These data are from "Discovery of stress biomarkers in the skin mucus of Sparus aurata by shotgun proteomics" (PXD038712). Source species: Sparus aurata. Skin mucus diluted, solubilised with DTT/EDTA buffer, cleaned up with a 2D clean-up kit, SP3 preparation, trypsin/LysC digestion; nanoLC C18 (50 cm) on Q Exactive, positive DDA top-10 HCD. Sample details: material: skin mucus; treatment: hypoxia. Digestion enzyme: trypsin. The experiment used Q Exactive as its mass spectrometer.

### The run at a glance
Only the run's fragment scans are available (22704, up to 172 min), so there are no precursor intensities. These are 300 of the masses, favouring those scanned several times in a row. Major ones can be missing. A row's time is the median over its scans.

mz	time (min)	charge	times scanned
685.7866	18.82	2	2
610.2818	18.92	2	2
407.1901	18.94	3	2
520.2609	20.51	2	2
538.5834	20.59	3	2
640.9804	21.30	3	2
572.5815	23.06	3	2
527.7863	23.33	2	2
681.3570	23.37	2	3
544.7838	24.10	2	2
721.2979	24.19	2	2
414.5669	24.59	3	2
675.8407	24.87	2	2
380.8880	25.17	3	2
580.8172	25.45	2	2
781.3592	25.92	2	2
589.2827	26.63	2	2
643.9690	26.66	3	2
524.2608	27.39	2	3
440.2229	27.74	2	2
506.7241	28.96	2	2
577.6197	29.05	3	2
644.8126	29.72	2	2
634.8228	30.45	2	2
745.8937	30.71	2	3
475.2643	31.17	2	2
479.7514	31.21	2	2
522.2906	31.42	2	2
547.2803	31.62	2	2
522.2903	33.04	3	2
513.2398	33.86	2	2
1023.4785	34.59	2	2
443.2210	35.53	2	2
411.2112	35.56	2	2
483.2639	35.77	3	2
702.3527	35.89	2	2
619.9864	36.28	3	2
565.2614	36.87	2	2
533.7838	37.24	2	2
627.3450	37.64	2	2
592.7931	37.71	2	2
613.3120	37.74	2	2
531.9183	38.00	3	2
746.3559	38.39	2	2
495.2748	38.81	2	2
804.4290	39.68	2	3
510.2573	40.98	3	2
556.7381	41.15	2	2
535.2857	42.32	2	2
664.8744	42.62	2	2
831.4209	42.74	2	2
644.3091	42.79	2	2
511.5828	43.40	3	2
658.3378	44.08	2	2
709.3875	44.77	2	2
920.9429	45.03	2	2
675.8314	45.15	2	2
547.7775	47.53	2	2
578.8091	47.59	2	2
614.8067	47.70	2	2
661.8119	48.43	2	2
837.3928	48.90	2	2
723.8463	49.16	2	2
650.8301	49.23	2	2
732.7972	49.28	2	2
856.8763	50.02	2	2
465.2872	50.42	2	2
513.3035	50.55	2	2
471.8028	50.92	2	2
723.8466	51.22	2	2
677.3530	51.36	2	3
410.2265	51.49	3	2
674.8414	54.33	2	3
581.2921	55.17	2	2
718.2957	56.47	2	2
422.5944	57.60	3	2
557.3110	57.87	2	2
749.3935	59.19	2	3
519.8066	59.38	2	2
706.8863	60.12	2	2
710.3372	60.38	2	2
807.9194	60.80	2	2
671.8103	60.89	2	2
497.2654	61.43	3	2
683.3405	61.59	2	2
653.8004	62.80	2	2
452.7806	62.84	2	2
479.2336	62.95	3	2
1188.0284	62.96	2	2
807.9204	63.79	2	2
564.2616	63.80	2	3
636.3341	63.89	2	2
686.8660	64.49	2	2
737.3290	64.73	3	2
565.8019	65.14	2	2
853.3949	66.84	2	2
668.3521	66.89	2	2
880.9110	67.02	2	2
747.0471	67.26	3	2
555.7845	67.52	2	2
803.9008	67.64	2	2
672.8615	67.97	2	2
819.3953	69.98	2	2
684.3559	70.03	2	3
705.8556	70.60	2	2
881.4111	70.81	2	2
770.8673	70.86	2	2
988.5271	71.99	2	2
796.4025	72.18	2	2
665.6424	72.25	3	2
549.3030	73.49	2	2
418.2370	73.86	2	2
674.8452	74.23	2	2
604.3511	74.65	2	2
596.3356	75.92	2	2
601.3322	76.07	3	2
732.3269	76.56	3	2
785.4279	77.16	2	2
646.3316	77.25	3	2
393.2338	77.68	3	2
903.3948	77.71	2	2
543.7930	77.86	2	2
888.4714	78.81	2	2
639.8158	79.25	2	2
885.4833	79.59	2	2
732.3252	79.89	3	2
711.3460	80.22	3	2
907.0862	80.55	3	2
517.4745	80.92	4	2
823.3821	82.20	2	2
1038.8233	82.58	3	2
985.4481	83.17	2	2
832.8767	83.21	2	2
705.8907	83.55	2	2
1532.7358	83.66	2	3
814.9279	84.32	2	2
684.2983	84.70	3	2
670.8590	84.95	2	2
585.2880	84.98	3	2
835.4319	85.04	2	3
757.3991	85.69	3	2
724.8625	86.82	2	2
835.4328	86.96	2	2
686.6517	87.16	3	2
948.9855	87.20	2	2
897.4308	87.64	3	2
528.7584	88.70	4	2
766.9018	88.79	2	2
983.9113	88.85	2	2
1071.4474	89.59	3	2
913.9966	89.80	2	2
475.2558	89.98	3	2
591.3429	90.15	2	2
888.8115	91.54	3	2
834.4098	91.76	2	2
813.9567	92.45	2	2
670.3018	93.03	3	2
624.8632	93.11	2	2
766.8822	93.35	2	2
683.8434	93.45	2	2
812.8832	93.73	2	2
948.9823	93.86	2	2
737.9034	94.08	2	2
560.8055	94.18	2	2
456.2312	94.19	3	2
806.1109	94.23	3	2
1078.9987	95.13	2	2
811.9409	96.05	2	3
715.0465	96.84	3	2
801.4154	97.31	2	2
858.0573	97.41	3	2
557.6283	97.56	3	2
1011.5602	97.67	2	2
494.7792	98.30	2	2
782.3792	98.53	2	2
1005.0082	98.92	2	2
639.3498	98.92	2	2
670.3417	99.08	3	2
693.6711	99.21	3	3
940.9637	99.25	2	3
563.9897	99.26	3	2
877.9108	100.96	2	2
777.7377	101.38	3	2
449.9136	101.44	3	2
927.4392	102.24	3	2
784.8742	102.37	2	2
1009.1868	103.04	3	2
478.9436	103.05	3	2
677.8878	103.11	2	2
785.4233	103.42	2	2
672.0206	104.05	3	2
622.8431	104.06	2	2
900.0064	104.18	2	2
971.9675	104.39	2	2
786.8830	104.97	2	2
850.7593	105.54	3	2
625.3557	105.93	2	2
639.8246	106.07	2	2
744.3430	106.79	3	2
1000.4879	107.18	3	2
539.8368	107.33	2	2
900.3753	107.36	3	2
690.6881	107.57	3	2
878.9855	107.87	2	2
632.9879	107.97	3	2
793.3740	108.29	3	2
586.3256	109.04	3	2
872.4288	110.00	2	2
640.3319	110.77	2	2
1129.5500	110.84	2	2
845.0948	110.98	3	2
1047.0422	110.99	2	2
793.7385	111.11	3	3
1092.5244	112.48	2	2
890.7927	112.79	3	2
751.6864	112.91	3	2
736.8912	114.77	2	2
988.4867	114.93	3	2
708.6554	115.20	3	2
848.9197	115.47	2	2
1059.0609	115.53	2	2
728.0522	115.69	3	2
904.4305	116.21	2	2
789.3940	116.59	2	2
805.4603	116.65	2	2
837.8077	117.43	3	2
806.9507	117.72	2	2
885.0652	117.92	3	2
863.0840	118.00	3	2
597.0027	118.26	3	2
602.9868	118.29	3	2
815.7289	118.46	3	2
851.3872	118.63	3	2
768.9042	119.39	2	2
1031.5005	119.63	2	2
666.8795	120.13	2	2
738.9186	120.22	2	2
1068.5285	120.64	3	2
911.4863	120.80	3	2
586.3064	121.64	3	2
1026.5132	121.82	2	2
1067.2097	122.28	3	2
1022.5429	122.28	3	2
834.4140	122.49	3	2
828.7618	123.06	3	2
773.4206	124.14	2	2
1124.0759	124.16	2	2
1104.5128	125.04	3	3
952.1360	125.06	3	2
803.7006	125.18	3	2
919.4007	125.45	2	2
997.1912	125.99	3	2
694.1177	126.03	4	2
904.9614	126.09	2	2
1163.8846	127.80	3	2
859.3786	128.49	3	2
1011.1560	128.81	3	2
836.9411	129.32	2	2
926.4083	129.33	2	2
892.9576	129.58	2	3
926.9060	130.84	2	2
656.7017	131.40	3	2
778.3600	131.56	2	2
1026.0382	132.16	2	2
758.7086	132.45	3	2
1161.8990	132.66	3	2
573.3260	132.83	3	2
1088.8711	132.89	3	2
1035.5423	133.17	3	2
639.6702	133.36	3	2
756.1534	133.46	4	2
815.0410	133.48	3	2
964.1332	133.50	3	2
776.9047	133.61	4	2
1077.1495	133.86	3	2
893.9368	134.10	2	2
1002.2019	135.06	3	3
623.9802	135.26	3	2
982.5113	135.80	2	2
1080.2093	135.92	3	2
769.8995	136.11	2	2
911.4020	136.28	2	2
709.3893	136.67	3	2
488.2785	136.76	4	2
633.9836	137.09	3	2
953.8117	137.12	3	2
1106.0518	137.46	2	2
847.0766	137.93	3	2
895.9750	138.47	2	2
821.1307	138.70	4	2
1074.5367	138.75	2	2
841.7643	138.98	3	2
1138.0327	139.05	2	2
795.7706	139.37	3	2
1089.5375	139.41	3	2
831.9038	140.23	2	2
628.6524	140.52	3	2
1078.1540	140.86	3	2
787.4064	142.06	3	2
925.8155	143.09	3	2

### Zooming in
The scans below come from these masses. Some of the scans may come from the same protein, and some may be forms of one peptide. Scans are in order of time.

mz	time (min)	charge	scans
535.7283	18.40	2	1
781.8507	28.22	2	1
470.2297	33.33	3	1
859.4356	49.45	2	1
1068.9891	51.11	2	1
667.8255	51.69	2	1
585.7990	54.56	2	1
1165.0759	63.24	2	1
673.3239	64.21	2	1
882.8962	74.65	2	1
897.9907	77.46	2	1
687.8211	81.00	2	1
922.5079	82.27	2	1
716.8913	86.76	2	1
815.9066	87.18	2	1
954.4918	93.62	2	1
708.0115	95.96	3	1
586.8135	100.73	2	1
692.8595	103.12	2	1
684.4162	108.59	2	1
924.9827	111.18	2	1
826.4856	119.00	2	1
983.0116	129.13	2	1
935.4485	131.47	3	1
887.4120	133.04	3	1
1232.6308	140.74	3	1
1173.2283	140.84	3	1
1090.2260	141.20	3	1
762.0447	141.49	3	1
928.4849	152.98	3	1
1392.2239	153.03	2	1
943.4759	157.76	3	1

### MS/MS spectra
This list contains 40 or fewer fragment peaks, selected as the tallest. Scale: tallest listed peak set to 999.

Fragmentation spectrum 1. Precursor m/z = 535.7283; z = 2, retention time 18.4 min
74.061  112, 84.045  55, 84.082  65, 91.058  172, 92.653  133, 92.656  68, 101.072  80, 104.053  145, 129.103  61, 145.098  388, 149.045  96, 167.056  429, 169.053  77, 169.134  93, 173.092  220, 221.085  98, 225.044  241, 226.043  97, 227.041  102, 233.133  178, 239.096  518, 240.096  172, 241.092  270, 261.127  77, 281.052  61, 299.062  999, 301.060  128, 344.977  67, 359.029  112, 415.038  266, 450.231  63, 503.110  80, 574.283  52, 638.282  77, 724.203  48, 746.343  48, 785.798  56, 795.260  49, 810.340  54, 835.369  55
What each peak is: 638.282 (y5); 173.092 (b2); 129.103 (y1-H2O); 574.283 (y5-CH4SO); 74.061 (a1); 145.098 (a2); 84.045 (Imm-E-H2O); 84.082 (Imm-K-NH3); 101.072 (Imm-Q); 104.053 (Imm-M)
Top hit: TAMEDTM[Oxidation]QK - strong, 90%
Protein: UMP-CMP kinase (CMPK1, A0A671WXY1)

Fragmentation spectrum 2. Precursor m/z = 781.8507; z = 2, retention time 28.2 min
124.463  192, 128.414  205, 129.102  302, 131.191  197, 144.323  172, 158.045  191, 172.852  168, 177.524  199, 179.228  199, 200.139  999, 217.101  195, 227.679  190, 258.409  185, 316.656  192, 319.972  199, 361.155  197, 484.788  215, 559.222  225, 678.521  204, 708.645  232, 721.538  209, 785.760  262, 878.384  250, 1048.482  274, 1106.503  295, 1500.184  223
What each peak is: nothing assigned
Top hit: not identified

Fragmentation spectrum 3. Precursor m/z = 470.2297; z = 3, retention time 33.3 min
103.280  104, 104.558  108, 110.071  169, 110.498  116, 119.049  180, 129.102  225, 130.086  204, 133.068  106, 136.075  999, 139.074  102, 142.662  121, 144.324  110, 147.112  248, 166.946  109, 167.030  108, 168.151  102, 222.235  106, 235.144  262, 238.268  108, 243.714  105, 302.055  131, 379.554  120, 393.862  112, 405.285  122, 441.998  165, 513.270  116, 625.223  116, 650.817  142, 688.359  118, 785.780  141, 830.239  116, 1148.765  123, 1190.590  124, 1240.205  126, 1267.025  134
What each peak is: nothing assigned
Top hit: no reliable match

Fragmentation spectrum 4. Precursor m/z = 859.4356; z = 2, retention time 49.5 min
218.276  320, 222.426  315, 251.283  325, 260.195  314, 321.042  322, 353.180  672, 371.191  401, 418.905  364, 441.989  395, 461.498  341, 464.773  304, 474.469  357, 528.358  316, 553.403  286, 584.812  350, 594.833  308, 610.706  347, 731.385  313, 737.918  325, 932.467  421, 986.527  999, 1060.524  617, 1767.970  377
What each peak is: 260.195 (y2); 731.385 (y6); 932.467 (y8); 1060.524 (y9); 371.191 (b3); 353.180 (b3-H2O)
Top hit: ELQSTVQNSNVEELK - strong, 90%
Protein: RAD50 double strand break repair protein (RAD50, A0A671V2P3)

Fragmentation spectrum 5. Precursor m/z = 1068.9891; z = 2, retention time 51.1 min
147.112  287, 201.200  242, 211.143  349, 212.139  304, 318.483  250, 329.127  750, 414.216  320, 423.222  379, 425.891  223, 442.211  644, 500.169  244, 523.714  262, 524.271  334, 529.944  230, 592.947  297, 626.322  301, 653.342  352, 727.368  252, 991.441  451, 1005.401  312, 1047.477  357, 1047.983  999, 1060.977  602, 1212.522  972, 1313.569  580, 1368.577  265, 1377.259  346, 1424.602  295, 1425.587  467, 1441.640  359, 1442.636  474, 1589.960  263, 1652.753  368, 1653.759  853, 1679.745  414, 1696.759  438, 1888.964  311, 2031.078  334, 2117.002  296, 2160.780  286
What each peak is: 147.112 (y1); 423.222 (y3); 524.271 (y4); 1212.522 (y10); 1313.569 (y11); 211.143 (b2); 442.211 (b4); 1424.602 (y12-H2O); 1425.587 (y12-NH3); 1696.759 (b15-H2O); 414.216 (a4); 329.127 (PAC[Carbamidomethyl] internal)
Top hit: LPAC[Carbamidomethyl]PRQ[Deamidated]TPNC[Carbamidomethyl]DTTTFEK - moderate, 65% or LPAC[Carbamidomethyl]PRQTPNC[Carbamidomethyl]DTTTFEK selected as M+1 - very weak, 10%
Protein: Complement C3-like (LOC115582874, A0A671YQN5), if the peptide is right

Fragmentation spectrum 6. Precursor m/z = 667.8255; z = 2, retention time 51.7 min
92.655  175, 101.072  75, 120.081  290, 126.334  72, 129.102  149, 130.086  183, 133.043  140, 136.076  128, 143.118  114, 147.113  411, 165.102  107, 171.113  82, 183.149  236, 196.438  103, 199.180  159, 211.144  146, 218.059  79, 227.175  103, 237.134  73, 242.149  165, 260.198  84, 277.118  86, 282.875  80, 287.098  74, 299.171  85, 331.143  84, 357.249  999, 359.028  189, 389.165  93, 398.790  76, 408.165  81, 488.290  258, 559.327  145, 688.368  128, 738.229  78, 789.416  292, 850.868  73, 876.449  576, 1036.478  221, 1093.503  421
What each peak is: 147.113 (y1); 260.198 (y2); 357.249 (y3); 488.290 (y4); 559.327 (y5); 688.368 (y6); 789.416 (y7); 876.449 (y8); 1036.478 (y9); 1093.503 (y10); 242.149 (b3); 299.171 (b4); 129.102 (y1-H2O); 130.086 (y1-NH3); 101.072 (a2); 143.118 (GL-CO internal); 171.113 (GL internal); 183.149 (PI-CO internal); 211.144 (PI internal); 218.059 (GC[Carbamidomethyl] internal); 331.143 (LGC[Carbamidomethyl] internal); 389.165 (STEA internal); 133.043 (Imm-C(cam))
Top hit: AGLGC[Carbamidomethyl]STEAMPIK - very strong, 99%
Protein: Eukaryotic translation initiation factor 2 subunit 1 (EIF2S1, A0A671U9T7)

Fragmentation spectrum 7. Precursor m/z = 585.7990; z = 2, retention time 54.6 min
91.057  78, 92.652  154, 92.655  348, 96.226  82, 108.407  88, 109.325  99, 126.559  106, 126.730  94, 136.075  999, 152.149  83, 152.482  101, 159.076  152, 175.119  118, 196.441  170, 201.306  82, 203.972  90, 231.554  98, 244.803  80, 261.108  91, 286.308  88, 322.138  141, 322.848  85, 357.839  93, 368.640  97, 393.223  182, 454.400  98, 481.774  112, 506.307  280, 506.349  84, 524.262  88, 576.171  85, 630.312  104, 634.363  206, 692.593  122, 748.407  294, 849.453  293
What each peak is: 175.119 (y1); 393.223 (y3); 506.307 (y4); 634.363 (y5); 748.407 (y6); 849.453 (y7); 159.076 (b2); 322.138 (b3); 136.075 (Imm-Y)
Top hit: TGYTNQLAFR - very strong, 99%
Protein: Complement C3-like (LOC115582874, A0A671YQN5)

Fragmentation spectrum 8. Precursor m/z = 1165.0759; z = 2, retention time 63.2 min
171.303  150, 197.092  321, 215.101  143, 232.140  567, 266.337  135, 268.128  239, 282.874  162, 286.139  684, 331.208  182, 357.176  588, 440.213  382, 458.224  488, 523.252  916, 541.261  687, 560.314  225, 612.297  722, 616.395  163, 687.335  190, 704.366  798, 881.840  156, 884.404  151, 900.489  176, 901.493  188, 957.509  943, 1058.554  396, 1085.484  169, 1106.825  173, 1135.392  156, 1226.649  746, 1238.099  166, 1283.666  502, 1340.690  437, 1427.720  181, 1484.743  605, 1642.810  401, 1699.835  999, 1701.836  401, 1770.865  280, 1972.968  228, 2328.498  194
What each peak is: 232.140 (y2); 331.208 (y3); 560.314 (y6); 704.366 (y8); 900.489 (y10); 957.509 (y11); 1058.554 (y12); 1226.649 (y14); 1283.666 (y15); 1340.690 (y16); 1427.720 (y17); 1484.743 (y18); 1642.810 (y20); 1699.835 (y21); 1770.865 (y22); 1972.968 (y24); 215.101 (b2); 286.139 (b3); 357.176 (b4); 458.224 (b5); 687.335 (b8); 197.092 (b2-H2O); 268.128 (b3-H2O); 440.213 (b5-H2O); 541.261 (b6-H2O); 612.297 (b7-H2O); 884.404 (b11-H2O); 1085.484 (b14-H2O); 901.493 (y10 M+1)
Top hit: [Acetyl]-ATAATTAGGTGSGGPATGPVGSGTAVGR - very strong, 99%
Protein: SWI/SNF related, matrix associated, actin dependent regulator of chromatin subfamily c member 2 (smarcc1a, A0A671UVZ3)

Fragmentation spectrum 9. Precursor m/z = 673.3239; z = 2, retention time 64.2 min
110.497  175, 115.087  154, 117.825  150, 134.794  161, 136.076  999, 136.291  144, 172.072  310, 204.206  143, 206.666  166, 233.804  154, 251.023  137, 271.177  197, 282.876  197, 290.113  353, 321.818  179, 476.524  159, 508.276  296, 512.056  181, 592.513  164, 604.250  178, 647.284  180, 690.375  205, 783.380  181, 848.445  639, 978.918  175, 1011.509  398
What each peak is: 690.375 (y6); 848.445 (y8); 1011.509 (y9); 172.072 (b2); 271.177 (y2-NH3); 136.076 (Imm-Y)
Top hit: GNYYGTSLDSIR - strong, 90%
Protein: MAGUK p55 scaffold protein 7a (MPP7, A0A671YN75)

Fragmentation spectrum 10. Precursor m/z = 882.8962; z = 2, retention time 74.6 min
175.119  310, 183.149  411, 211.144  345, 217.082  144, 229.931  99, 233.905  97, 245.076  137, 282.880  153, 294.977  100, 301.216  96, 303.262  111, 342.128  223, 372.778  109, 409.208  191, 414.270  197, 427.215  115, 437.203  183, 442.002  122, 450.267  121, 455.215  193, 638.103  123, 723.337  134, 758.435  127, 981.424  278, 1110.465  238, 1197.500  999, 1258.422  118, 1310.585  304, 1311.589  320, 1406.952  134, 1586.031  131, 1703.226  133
What each peak is: 175.119 (y1); 723.337 (y6); 981.424 (y8); 1110.465 (y9); 1197.500 (y10); 1310.585 (y11); 245.076 (b2); 342.128 (b3); 455.215 (b4); 437.203 (b4-H2O); 217.082 (a2); 427.215 (a4); 183.149 (PI-CO internal); 211.144 (PI internal); 1311.589 (y11 M+1)
Top hit: EDPIISEEEAAQYDR - very strong, 99%
Protein: SUMO-activating enzyme subunit 1 (SAE1, A0A671WGM5)

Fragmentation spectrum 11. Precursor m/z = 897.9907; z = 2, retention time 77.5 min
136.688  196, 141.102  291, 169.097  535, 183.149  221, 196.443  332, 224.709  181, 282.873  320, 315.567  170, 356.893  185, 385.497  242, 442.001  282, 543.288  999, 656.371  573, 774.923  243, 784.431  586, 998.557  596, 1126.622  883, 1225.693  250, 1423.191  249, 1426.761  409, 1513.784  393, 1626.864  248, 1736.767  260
What each peak is: 543.288 (y5); 656.371 (y6); 784.431 (y7); 998.557 (y9); 1126.622 (y10); 1225.693 (y11); 1426.761 (y13); 1513.784 (y14); 1626.864 (y15); 169.097 (b2); 141.102 (a2)
Top hit: APISNSVQTIQLPSSPR - very strong, 99%
Protein: Mast cell protease 2-like (LOC115591691, A0A671VTF9)

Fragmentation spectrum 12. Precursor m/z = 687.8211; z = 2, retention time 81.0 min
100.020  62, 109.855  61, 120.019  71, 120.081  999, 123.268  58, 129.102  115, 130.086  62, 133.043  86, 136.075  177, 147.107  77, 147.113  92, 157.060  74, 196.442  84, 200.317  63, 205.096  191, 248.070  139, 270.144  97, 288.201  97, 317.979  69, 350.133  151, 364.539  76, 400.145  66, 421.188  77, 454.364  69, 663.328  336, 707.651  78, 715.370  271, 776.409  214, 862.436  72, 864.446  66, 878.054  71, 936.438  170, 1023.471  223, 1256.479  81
What each peak is: 147.113 (y1); 663.328 (y7); 776.409 (y8); 936.438 (y9); 1023.471 (y10); 205.096 (b2); 129.102 (y1-H2O); 130.086 (y1-NH3); 421.188 (b4-H2O); 248.070 (SC[Carbamidomethyl] internal); 120.081 (Imm-F); 133.043 (Imm-C(cam))
Top hit: FGFSC[Carbamidomethyl]LGGTDSVK - very strong, 99%
Protein: Prostaglandin E synthase 3 (ptges3b, A0A671VPR1)

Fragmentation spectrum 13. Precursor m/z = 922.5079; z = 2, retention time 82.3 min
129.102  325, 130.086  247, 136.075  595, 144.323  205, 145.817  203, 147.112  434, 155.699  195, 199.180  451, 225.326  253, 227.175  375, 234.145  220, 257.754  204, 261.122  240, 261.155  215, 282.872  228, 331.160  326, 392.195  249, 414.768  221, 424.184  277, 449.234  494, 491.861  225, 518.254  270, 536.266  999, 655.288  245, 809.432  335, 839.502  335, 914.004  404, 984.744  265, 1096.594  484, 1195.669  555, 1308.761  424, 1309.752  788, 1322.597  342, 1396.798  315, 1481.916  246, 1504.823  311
What each peak is: 147.112 (y1); 234.145 (y2); 449.234 (y4); 536.266 (y5); 809.432 (y14++); 227.175 (b2); 839.502 (b7); 1096.594 (b9); 1195.669 (b10); 1308.761 (b11); 129.102 (y1-H2O); 130.086 (y1-NH3); 331.160 (y3-NH3); 518.254 (y5-H2O); 199.180 (a2); 914.004 (precursor-NH3++)
Top hit: IIVDELRQEVISTNSK - very strong, 99%
Protein: Small ribosomal subunit protein RACK1 (RACK1, A0A671VDH3)

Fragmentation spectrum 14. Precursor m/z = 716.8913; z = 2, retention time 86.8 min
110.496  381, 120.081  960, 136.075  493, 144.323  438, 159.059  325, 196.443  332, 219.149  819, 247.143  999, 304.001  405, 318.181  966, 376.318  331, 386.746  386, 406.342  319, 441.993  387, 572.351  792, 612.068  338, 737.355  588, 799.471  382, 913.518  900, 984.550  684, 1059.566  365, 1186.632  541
What each peak is: 572.351 (y5); 799.471 (y7); 913.518 (y8); 984.550 (y9); 1186.632 (y11); 247.143 (b2); 318.181 (b3); 219.149 (a2); 120.081 (Imm-F)
Top hit: VFAMANNLVAVQR - very strong, 99%
Protein: Complement C3-like (LOC115582874, A0A671YQN5)

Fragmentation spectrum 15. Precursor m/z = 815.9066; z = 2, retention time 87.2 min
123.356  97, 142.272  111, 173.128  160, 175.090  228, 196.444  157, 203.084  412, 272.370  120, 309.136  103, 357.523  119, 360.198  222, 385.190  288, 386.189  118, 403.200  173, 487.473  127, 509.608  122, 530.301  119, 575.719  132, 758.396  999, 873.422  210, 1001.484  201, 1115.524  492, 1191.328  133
What each peak is: 360.198 (y3); 530.301 (y5); 1001.484 (y9); 1115.524 (y10); 203.084 (b2); 403.200 (b4); 758.396 (b7); 873.422 (b8); 385.190 (b4-H2O); 175.090 (a2)
Top hit: MAISINQDPMGIQGR - very strong, 99%
Protein: Alpha-galactosidase (NAGA, A0A671WXG3)

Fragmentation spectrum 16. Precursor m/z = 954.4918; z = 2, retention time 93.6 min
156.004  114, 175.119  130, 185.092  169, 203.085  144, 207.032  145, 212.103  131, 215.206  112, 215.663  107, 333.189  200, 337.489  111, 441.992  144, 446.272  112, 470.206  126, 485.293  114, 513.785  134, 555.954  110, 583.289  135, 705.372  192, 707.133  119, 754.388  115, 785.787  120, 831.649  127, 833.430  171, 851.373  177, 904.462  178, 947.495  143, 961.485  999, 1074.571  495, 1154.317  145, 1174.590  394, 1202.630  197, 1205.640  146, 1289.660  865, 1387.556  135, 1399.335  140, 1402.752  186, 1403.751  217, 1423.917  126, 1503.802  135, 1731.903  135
What each peak is: 175.119 (y1); 333.189 (y3); 446.272 (y4); 705.372 (y6); 833.430 (y7); 904.462 (y8); 961.485 (y9); 1074.571 (y10); 1202.630 (y11); 1289.660 (y12); 1402.752 (y13); 1503.802 (y14); 203.085 (b2); 947.495 (b9); 1403.751 (y13 M+1)
Top hit: AMTTTLSQLGAQC[Carbamidomethyl]VIASR - very strong, 99%
Protein: 2,4-dienoyl-CoA reductase [(3E)-enoyl-CoA-producing], mitochondrial (DECR1, A0A671UXB6)

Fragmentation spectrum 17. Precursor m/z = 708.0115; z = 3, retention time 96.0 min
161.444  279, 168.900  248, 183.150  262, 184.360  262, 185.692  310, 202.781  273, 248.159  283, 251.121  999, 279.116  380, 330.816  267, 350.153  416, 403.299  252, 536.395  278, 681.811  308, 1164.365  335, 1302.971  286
What each peak is: 248.159 (y2); 681.811 (y11++); 279.116 (b2); 350.153 (b3); 251.121 (a2)
Top hit: MFAVTPLMEPVERDEETK - weak, 60%
Protein: Complement C3-like (LOC115582874, A0A671YQN5), if the peptide is right

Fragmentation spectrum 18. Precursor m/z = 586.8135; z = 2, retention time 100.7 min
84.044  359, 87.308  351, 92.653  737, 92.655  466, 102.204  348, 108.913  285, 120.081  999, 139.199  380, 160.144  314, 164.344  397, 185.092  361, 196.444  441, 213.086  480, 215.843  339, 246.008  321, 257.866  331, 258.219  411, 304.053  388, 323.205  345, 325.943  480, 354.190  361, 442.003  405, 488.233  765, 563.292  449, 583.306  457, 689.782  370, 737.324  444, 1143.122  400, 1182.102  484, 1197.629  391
What each peak is: 488.233 (y4); 213.086 (b2); 583.306 (y5-H2O); 185.092 (a2); 84.044 (Imm-E-H2O); 120.081 (Imm-F)
Top hit: DPFLVLPEDK - weak, 60%
Protein: Uncharacterized protein (LOC115573999, A0A671WVG5), if the peptide is right

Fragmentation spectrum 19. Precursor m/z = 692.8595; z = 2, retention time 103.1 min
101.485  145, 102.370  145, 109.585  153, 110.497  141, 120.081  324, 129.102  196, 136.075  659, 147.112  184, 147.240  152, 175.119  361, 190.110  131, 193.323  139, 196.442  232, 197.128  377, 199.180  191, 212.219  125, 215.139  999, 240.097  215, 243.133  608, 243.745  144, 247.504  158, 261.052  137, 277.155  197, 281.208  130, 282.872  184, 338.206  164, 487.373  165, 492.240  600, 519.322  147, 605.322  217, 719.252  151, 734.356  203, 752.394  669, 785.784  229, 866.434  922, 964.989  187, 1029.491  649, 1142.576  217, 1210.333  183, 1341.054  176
What each peak is: 175.119 (y1); 492.240 (y4); 605.322 (y5); 752.394 (y6); 866.434 (y7); 1029.491 (y8); 1142.576 (y9); 243.133 (b2); 338.206 (b3-H2O); 215.139 (a2); 277.155 (LY internal); 120.081 (Imm-F); 136.075 (Imm-Y)
Top hit: EILYNFISTER - very strong, 99%
Protein: Complement C3-like (LOC115582874, A0A671YQN5)

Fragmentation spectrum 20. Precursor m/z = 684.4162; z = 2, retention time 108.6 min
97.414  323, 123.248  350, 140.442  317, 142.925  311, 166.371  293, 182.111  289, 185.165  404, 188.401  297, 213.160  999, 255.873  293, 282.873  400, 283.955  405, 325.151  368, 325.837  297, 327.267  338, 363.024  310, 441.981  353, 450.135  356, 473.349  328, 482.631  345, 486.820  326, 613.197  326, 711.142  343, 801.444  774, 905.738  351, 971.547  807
What each peak is: 801.444 (y9); 971.547 (y11); 213.160 (b2); 185.165 (a2)
Top hit: VLLAGLGGLGAEVAK - weak, 60%
Protein: SUMO-activating enzyme subunit 1 (SAE1, A0A671WGM5), if the peptide is right

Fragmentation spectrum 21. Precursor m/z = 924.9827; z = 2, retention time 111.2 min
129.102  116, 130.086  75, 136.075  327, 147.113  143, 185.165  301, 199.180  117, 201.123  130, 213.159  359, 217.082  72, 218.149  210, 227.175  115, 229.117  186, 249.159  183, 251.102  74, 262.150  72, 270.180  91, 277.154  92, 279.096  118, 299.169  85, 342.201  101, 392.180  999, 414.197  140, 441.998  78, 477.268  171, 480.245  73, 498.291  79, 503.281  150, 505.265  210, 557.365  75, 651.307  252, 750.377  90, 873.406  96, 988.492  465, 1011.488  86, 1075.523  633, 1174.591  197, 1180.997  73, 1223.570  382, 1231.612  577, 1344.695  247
What each peak is: 147.113 (y1); 503.281 (y4); 988.492 (y9); 1075.523 (y10); 1174.591 (y11); 1231.612 (y12); 1344.695 (y13); 277.154 (b2); 392.180 (b3); 505.265 (b4); 129.102 (y1-H2O); 130.086 (y1-NH3); 249.159 (a2); 477.268 (a4); 199.180 (IL-CO internal); 201.123 (DI-CO internal); 227.175 (IL internal); 229.117 (DI internal); 251.102 (YD-CO internal); 270.180 (LGV internal); 279.096 (YD internal); 342.201 (DIL internal); 136.075 (Imm-Y)
Top hit: LYDILGVSPSATENELK - very strong, 99%
Protein: DnaJ homolog subfamily A member 2 (DNAJA2, A0A671TQJ4)

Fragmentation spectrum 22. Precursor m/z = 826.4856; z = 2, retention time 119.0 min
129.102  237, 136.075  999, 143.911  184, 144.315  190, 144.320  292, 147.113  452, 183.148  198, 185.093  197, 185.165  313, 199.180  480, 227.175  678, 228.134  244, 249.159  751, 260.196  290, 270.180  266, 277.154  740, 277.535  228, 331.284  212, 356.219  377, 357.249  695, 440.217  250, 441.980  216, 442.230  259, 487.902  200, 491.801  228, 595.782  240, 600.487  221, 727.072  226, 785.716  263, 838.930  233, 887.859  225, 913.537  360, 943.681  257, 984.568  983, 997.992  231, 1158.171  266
What each peak is: 147.113 (y1); 260.196 (y2); 357.249 (y3); 913.537 (y9); 984.568 (y10); 227.175 (b2); 356.219 (b3); 129.102 (y1-H2O); 199.180 (a2); 228.134 (GGI internal); 442.230 (LEAQ internal)
Top hit: LLEAQIATGGIIDPLK - strong, 90%
Protein: Epiplakin 1 (EPPK1, A0A671YTV5)

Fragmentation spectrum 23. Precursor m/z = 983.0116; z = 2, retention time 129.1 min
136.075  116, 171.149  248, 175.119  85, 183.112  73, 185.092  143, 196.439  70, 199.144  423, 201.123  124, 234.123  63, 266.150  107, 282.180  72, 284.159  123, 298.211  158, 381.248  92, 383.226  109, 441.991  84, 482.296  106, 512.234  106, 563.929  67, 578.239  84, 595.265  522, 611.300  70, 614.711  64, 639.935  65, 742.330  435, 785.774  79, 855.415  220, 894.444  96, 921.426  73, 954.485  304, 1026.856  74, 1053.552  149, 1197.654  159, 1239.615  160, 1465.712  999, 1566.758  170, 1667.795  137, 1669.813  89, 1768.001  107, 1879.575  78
What each peak is: 175.119 (y1); 595.265 (y4); 742.330 (y5); 855.415 (y6); 954.485 (y7); 1053.552 (y8); 1239.615 (y10); 1465.712 (y12); 1566.758 (y13); 1667.795 (y14); 199.144 (b2); 298.211 (b3); 578.239 (y4-NH3); 381.248 (b4-H2O); 482.296 (b5-H2O); 171.149 (a2); 183.112 (VT-H2O internal); 201.123 (VT internal); 512.234 (PEGEV internal); 611.300 (PEGEVV internal); 136.075 (Imm-Y)
Top hit: VVVTTPEGEVVLFPC[Carbamidomethyl]YR - very strong, 99%
Protein: Uncharacterized protein (LOC115573999, A0A671WVG5)

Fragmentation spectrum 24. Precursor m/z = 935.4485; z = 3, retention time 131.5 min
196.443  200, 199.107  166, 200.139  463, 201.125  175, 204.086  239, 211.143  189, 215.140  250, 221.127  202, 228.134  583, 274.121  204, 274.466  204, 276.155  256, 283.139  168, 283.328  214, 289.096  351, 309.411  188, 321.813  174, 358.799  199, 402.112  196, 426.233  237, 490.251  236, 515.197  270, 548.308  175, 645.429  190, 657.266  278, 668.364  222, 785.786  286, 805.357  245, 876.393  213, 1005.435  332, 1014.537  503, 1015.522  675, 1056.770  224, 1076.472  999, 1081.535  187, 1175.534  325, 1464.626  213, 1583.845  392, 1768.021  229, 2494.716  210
What each peak is: 276.155 (y2); 490.251 (y4); 805.357 (y7); 876.393 (y8); 1005.435 (y9); 1076.472 (y10); 1175.534 (y11); 221.127 (a2); 283.139 (NPA internal); 426.233 (PTIN internal)
Top hit: TFPTINPATGEVIC[Carbamidomethyl]QVAEADEADVEK - strong, 90%
Protein: aldehyde dehydrogenase (NAD(+)) (ALDH2, A0A671XID6)

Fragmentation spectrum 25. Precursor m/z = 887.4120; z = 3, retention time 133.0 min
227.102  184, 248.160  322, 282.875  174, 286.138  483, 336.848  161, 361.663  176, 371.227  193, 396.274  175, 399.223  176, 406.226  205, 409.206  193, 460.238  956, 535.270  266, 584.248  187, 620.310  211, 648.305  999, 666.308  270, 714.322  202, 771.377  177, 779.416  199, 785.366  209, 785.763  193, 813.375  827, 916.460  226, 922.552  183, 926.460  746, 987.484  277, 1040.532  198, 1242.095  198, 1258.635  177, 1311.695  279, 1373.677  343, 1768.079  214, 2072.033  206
What each peak is: 406.226 (y4); 535.270 (y5); 666.308 (y6); 813.375 (y7); 926.460 (y8); 286.138 (b3); 399.223 (b4); 648.305 (y6-H2O); 371.227 (a4)
Top hit: AVDLQEAQTYADDNSLLFMETSAK - strong, 90%
Protein: a variant or close relative of small monomeric GTPase (RAB5C, A0A671XSQ8)

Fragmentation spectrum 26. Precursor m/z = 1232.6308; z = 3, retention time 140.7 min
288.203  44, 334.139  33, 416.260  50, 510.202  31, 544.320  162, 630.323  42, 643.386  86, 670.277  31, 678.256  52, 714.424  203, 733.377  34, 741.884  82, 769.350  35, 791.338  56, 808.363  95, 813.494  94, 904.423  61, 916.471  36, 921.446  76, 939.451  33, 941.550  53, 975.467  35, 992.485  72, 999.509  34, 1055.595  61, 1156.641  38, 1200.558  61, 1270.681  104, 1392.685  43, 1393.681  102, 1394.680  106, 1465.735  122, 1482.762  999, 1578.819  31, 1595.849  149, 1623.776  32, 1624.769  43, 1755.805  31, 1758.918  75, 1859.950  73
What each peak is: 288.203 (y2); 416.260 (y3); 544.320 (y4); 643.386 (y5); 714.424 (y6); 813.494 (y7); 941.550 (y8); 1055.595 (y9); 1156.641 (y10); 1270.681 (y11); 1482.762 (y13); 741.884 (y13++); 1595.849 (y14); 1758.918 (y15); 1859.950 (y16); 510.202 (b4); 808.363 (b7); 921.446 (b8); 992.485 (b9); 1465.735 (y13-NH3); 733.377 (y13-NH3++); 1578.819 (y14-NH3); 678.256 (b6-NH3); 791.338 (b7-NH3); 904.423 (b8-NH3); 975.467 (b9-NH3); 670.277 (PDNTNQ internal)
Top hit: MSQYANLLASQGSLSTAITYLPDNTNQVAVQQLR - very strong, 99%
Protein: Protein transport protein Sec31A (SEC31A, A0A671WPR0)

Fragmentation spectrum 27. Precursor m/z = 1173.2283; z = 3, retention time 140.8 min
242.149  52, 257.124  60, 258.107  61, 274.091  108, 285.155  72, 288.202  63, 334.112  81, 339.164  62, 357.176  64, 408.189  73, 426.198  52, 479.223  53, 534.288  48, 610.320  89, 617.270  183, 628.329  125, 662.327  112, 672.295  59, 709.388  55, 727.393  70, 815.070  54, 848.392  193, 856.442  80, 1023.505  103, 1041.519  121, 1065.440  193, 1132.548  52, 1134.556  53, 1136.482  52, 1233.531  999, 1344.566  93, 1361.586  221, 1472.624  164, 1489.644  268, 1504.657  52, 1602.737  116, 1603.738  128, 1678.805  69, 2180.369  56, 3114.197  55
What each peak is: 288.202 (y2); 662.327 (y5); 848.392 (y7); 1065.440 (y9); 1136.482 (y10); 1233.531 (y11); 617.270 (y11++); 1361.586 (y12); 1489.644 (y13); 1602.737 (y14); 258.107 (b2); 357.176 (b3); 628.329 (b6); 727.393 (b7); 856.442 (b8); 1041.519 (b10); 1344.566 (y12-NH3); 672.295 (y12-H2O++); 1472.624 (y13-NH3); 339.164 (b3-H2O); 426.198 (b4-H2O); 610.320 (b6-H2O); 709.388 (b7-H2O); 1023.505 (b10-H2O); 242.149 (IQ internal); 257.124 (QQ internal); 1603.738 (y14 M+1)
Top hit: EQVSALVENAISGQSMGTLIQQPAGC[Carbamidomethyl]GEQN[Deamidated]MIR - moderate, 70% or EQVSALVENAISGQSMGTLIQQPAGC[Carbamidomethyl]GEQ[Deamidated]NMIR - very weak, 15%
Protein: Complement C3-like (LOC115582874, A0A671YQN5)

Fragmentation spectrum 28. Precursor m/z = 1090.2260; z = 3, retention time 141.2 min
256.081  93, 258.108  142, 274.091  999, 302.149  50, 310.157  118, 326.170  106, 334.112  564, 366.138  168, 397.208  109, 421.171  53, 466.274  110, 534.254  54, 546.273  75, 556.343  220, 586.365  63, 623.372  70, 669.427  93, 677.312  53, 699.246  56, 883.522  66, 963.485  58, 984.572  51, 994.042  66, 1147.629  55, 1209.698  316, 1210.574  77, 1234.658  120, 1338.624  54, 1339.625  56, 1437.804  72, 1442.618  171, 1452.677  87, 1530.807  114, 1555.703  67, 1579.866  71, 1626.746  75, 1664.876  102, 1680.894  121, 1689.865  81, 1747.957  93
What each peak is: 556.343 (y5); 669.427 (y6); 883.522 (y8); 984.572 (y9); 1147.629 (y10); 1234.658 (y11); 1664.876 (y15); 258.108 (b3); 421.171 (b4); 534.254 (b5)
Top hit: DAAYLAELETLDNGKPYAVSYTVDIPNVVK - strong, 90%
Protein: aldehyde dehydrogenase (NAD(+)) (ALDH2, A0A671XID6)

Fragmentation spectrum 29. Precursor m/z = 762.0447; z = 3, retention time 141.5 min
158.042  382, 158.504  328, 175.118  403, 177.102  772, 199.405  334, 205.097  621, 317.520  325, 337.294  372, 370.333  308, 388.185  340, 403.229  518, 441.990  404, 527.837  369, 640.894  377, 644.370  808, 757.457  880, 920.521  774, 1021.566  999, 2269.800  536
What each peak is: 175.118 (y1); 403.229 (y3); 644.370 (y5); 757.457 (y6); 920.521 (y7); 1021.566 (y8); 205.097 (b2); 177.102 (a2)
Top hit: GFFDPNTQENLTYLQLVER - strong, 90%
Protein: Epiplakin 1 (EPPK1, A0A671YTV5)

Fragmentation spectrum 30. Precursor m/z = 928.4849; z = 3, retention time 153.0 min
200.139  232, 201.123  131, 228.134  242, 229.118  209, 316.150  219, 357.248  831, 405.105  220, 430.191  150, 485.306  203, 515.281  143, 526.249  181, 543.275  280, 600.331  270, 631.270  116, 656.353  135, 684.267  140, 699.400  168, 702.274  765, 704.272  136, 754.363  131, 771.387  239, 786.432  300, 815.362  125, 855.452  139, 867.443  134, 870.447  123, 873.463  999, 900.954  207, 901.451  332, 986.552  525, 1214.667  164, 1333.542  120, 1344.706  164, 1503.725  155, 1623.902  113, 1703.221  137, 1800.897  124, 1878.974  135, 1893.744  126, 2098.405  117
What each peak is: 357.248 (y3); 485.306 (y4); 600.331 (y5); 699.400 (y6); 786.432 (y7); 873.463 (y8); 986.552 (y9); 1214.667 (y11); 1503.725 (y13); 1800.897 (y16); 900.954 (y16++); 228.134 (b2); 430.191 (b4); 543.275 (b5); 656.353 (b6); 771.387 (b7); 855.452 (y8-H2O); 526.249 (b5-NH3); 754.363 (b7-NH3); 867.443 (b8-NH3); 200.139 (a2); 515.281 (a5); 201.123 (LS internal); 229.118 (DL internal); 316.150 (LSD internal); 405.105 (C[Carbamidomethyl]ED internal); 702.274 (PSLC[Carbamidomethyl]ED internal); 901.451 (y16++ M+1)
Top hit: NLSDLIDLVPSLC[Carbamidomethyl]EDLLSSVDQPLK - very strong, 99%
Protein: F-actin-capping protein subunit beta (CAPZB, A0A671TJJ0)

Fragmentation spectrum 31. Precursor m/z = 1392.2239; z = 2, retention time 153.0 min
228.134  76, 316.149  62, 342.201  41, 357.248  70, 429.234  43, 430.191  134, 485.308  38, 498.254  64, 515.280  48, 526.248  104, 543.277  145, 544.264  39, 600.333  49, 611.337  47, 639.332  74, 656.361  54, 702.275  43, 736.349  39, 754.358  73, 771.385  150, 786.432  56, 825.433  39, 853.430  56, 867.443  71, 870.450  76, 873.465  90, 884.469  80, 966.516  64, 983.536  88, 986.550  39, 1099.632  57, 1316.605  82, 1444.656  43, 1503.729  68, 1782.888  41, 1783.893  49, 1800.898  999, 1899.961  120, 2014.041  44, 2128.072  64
The same neutral mass as scan 30, in a different charge state and at about the same time. Recurring here: that scan's y3, y4, y5, y7, y8, y9, y13 and y16.
What each peak is: 357.248 (y3); 485.308 (y4); 600.333 (y5); 786.432 (y7); 873.465 (y8); 986.550 (y9); 1099.632 (y10); 1503.729 (y13); 1800.898 (y16); 1899.961 (y17); 2128.072 (y19); 228.134 (b2); 430.191 (b4); 543.277 (b5); 656.361 (b6); 771.385 (b7); 884.469 (b8); 983.536 (b9); 1782.888 (y16-H2O); 526.248 (b5-NH3); 639.332 (b6-NH3); 754.358 (b7-NH3); 867.443 (b8-NH3); 966.516 (b9-NH3); 515.280 (a5); 316.149 (LSD internal); 342.201 (DLI internal); 429.234 (LSDL internal); 702.275 (PSLC[Carbamidomethyl]ED internal); 1783.893 (y16-H2O M+1)
Top hit: NLSDLIDLVPSLC[Carbamidomethyl]EDLLSSVDQPLK - very strong, 99%
Protein: F-actin-capping protein subunit beta (CAPZB, A0A671TJJ0)

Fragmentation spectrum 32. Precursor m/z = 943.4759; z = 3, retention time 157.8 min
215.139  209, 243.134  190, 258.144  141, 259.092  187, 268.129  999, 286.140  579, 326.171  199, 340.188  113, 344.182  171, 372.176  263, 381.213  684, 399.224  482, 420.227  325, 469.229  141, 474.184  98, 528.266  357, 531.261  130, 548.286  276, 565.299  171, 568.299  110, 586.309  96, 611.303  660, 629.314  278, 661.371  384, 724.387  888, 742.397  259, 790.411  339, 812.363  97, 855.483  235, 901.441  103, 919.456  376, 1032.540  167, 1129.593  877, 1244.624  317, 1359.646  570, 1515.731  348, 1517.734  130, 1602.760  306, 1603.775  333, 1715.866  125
What each peak is: 420.227 (y3); 548.286 (y4); 661.371 (y5); 790.411 (y6); 919.456 (y7); 1032.540 (y8); 1129.593 (y9); 565.299 (y9++); 1244.624 (y10); 1359.646 (y11); 1515.731 (y13); 1602.760 (y14); 1715.866 (y15); 286.140 (b3); 399.224 (b4); 528.266 (b5); 629.314 (b6); 742.397 (b7); 855.483 (b8); 531.261 (y4-NH3); 901.441 (y7-H2O); 268.129 (b3-H2O); 381.213 (b4-H2O); 611.303 (b6-H2O); 724.387 (b7-H2O); 258.144 (a3); 215.139 (TI internal); 243.134 (IE internal); 259.092 (EE internal); 326.171 (DPI internal); 340.188 (PIE internal); 344.182 (TIE internal); 372.176 (LEE internal); 469.229 (PIEE internal); 1603.775 (y14 M+1)
Top hit: [Acetyl]-AATIETLLEEISGVDDPIEELQC[Carbamidomethyl]LK - very strong, 99%
Protein: 26S proteasome non-ATPase regulatory subunit 5 (PSMD5, A0A671W8D0)

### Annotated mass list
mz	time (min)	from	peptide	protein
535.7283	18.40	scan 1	TAMEDTM[Oxidation]QK	CMPK1
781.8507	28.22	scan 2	unassigned	-
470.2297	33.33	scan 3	unassigned	-
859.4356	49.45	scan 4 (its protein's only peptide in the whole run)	ELQSTVQNSNVEELK	RAD50 (rests on one peptide)
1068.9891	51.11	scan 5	LPAC[Carbamidomethyl]PRQ[Deamidated]TPNC[Carbamidomethyl]DTTTFEK (uncertain)	Complement C3-like (A0A671YQN5), if the peptide is right
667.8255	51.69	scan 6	AGLGC[Carbamidomethyl]STEAMPIK	EIF2S1
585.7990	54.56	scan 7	TGYTNQLAFR	Complement C3-like (A0A671YQN5)
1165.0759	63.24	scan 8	[Acetyl]-ATAATTAGGTGSGGPATGPVGSGTAVGR	smarcc1a
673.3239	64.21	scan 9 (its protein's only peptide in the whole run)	GNYYGTSLDSIR	MPP7 (rests on one peptide)
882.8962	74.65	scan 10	EDPIISEEEAAQYDR	SAE1
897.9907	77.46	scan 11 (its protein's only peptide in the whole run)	APISNSVQTIQLPSSPR	Mast cell protease 2-like (A0A671VTF9) (rests on one peptide)
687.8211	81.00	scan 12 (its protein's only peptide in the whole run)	FGFSC[Carbamidomethyl]LGGTDSVK	ptges3b (rests on one peptide)
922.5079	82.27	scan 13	IIVDELRQEVISTNSK	RACK1
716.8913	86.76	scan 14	VFAMANNLVAVQR	Complement C3-like (A0A671YQN5)
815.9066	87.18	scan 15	MAISINQDPMGIQGR	NAGA
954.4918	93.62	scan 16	AMTTTLSQLGAQC[Carbamidomethyl]VIASR	DECR1
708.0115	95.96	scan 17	MFAVTPLMEPVERDEETK (uncertain)	Complement C3-like (A0A671YQN5), if the peptide is right
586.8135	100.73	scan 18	DPFLVLPEDK (uncertain)	Uncharacterized protein (A0A671WVG5), if the peptide is right
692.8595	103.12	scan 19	EILYNFISTER	Complement C3-like (A0A671YQN5)
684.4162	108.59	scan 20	VLLAGLGGLGAEVAK (uncertain)	SAE1, if the peptide is right
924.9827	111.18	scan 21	LYDILGVSPSATENELK	DNAJA2
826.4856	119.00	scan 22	LLEAQIATGGIIDPLK	EPPK1
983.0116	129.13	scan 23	VVVTTPEGEVVLFPC[Carbamidomethyl]YR	Uncharacterized protein (A0A671WVG5)
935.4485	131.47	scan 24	TFPTINPATGEVIC[Carbamidomethyl]QVAEADEADVEK	ALDH2
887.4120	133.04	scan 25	AVDLQEAQTYADDNSLLFMETSAK	a variant or close relative of RAB5C
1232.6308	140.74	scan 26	MSQYANLLASQGSLSTAITYLPDNTNQVAVQQLR	SEC31A
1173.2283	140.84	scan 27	EQVSALVENAISGQSMGTLIQQPAGC[Carbamidomethyl]GEQN[Deamidated]MIR (site uncertain)	Complement C3-like (A0A671YQN5)
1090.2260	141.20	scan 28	DAAYLAELETLDNGKPYAVSYTVDIPNVVK	ALDH2
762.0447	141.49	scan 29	GFFDPNTQENLTYLQLVER	EPPK1
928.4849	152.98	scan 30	NLSDLIDLVPSLC[Carbamidomethyl]EDLLSSVDQPLK	CAPZB
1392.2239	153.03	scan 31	NLSDLIDLVPSLC[Carbamidomethyl]EDLLSSVDQPLK	CAPZB
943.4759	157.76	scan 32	[Acetyl]-AATIETLLEEISGVDDPIEELQC[Carbamidomethyl]LK	PSMD5

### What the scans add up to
- Scans 7, 14, 19 and 27: 4 peptides of Complement C3-like (LOC115582874, A0A671YQN5). These scans cover residues 983-1015, 1049-1058, 1083-1095 and 1202-1212 of its 1660 residues. Scans 5 and 17 may belong here too.
- Scans 22 and 29: 2 peptides of Epiplakin 1 (EPPK1, A0A671YTV5). These scans cover residues 687-702 and 1389-1407 of its 3531 residues.
- Scans 24 and 28: 2 peptides of aldehyde dehydrogenase (NAD(+)) (ALDH2, A0A671XID6). These scans cover residues 57-82 and 119-148 of its 521 residues.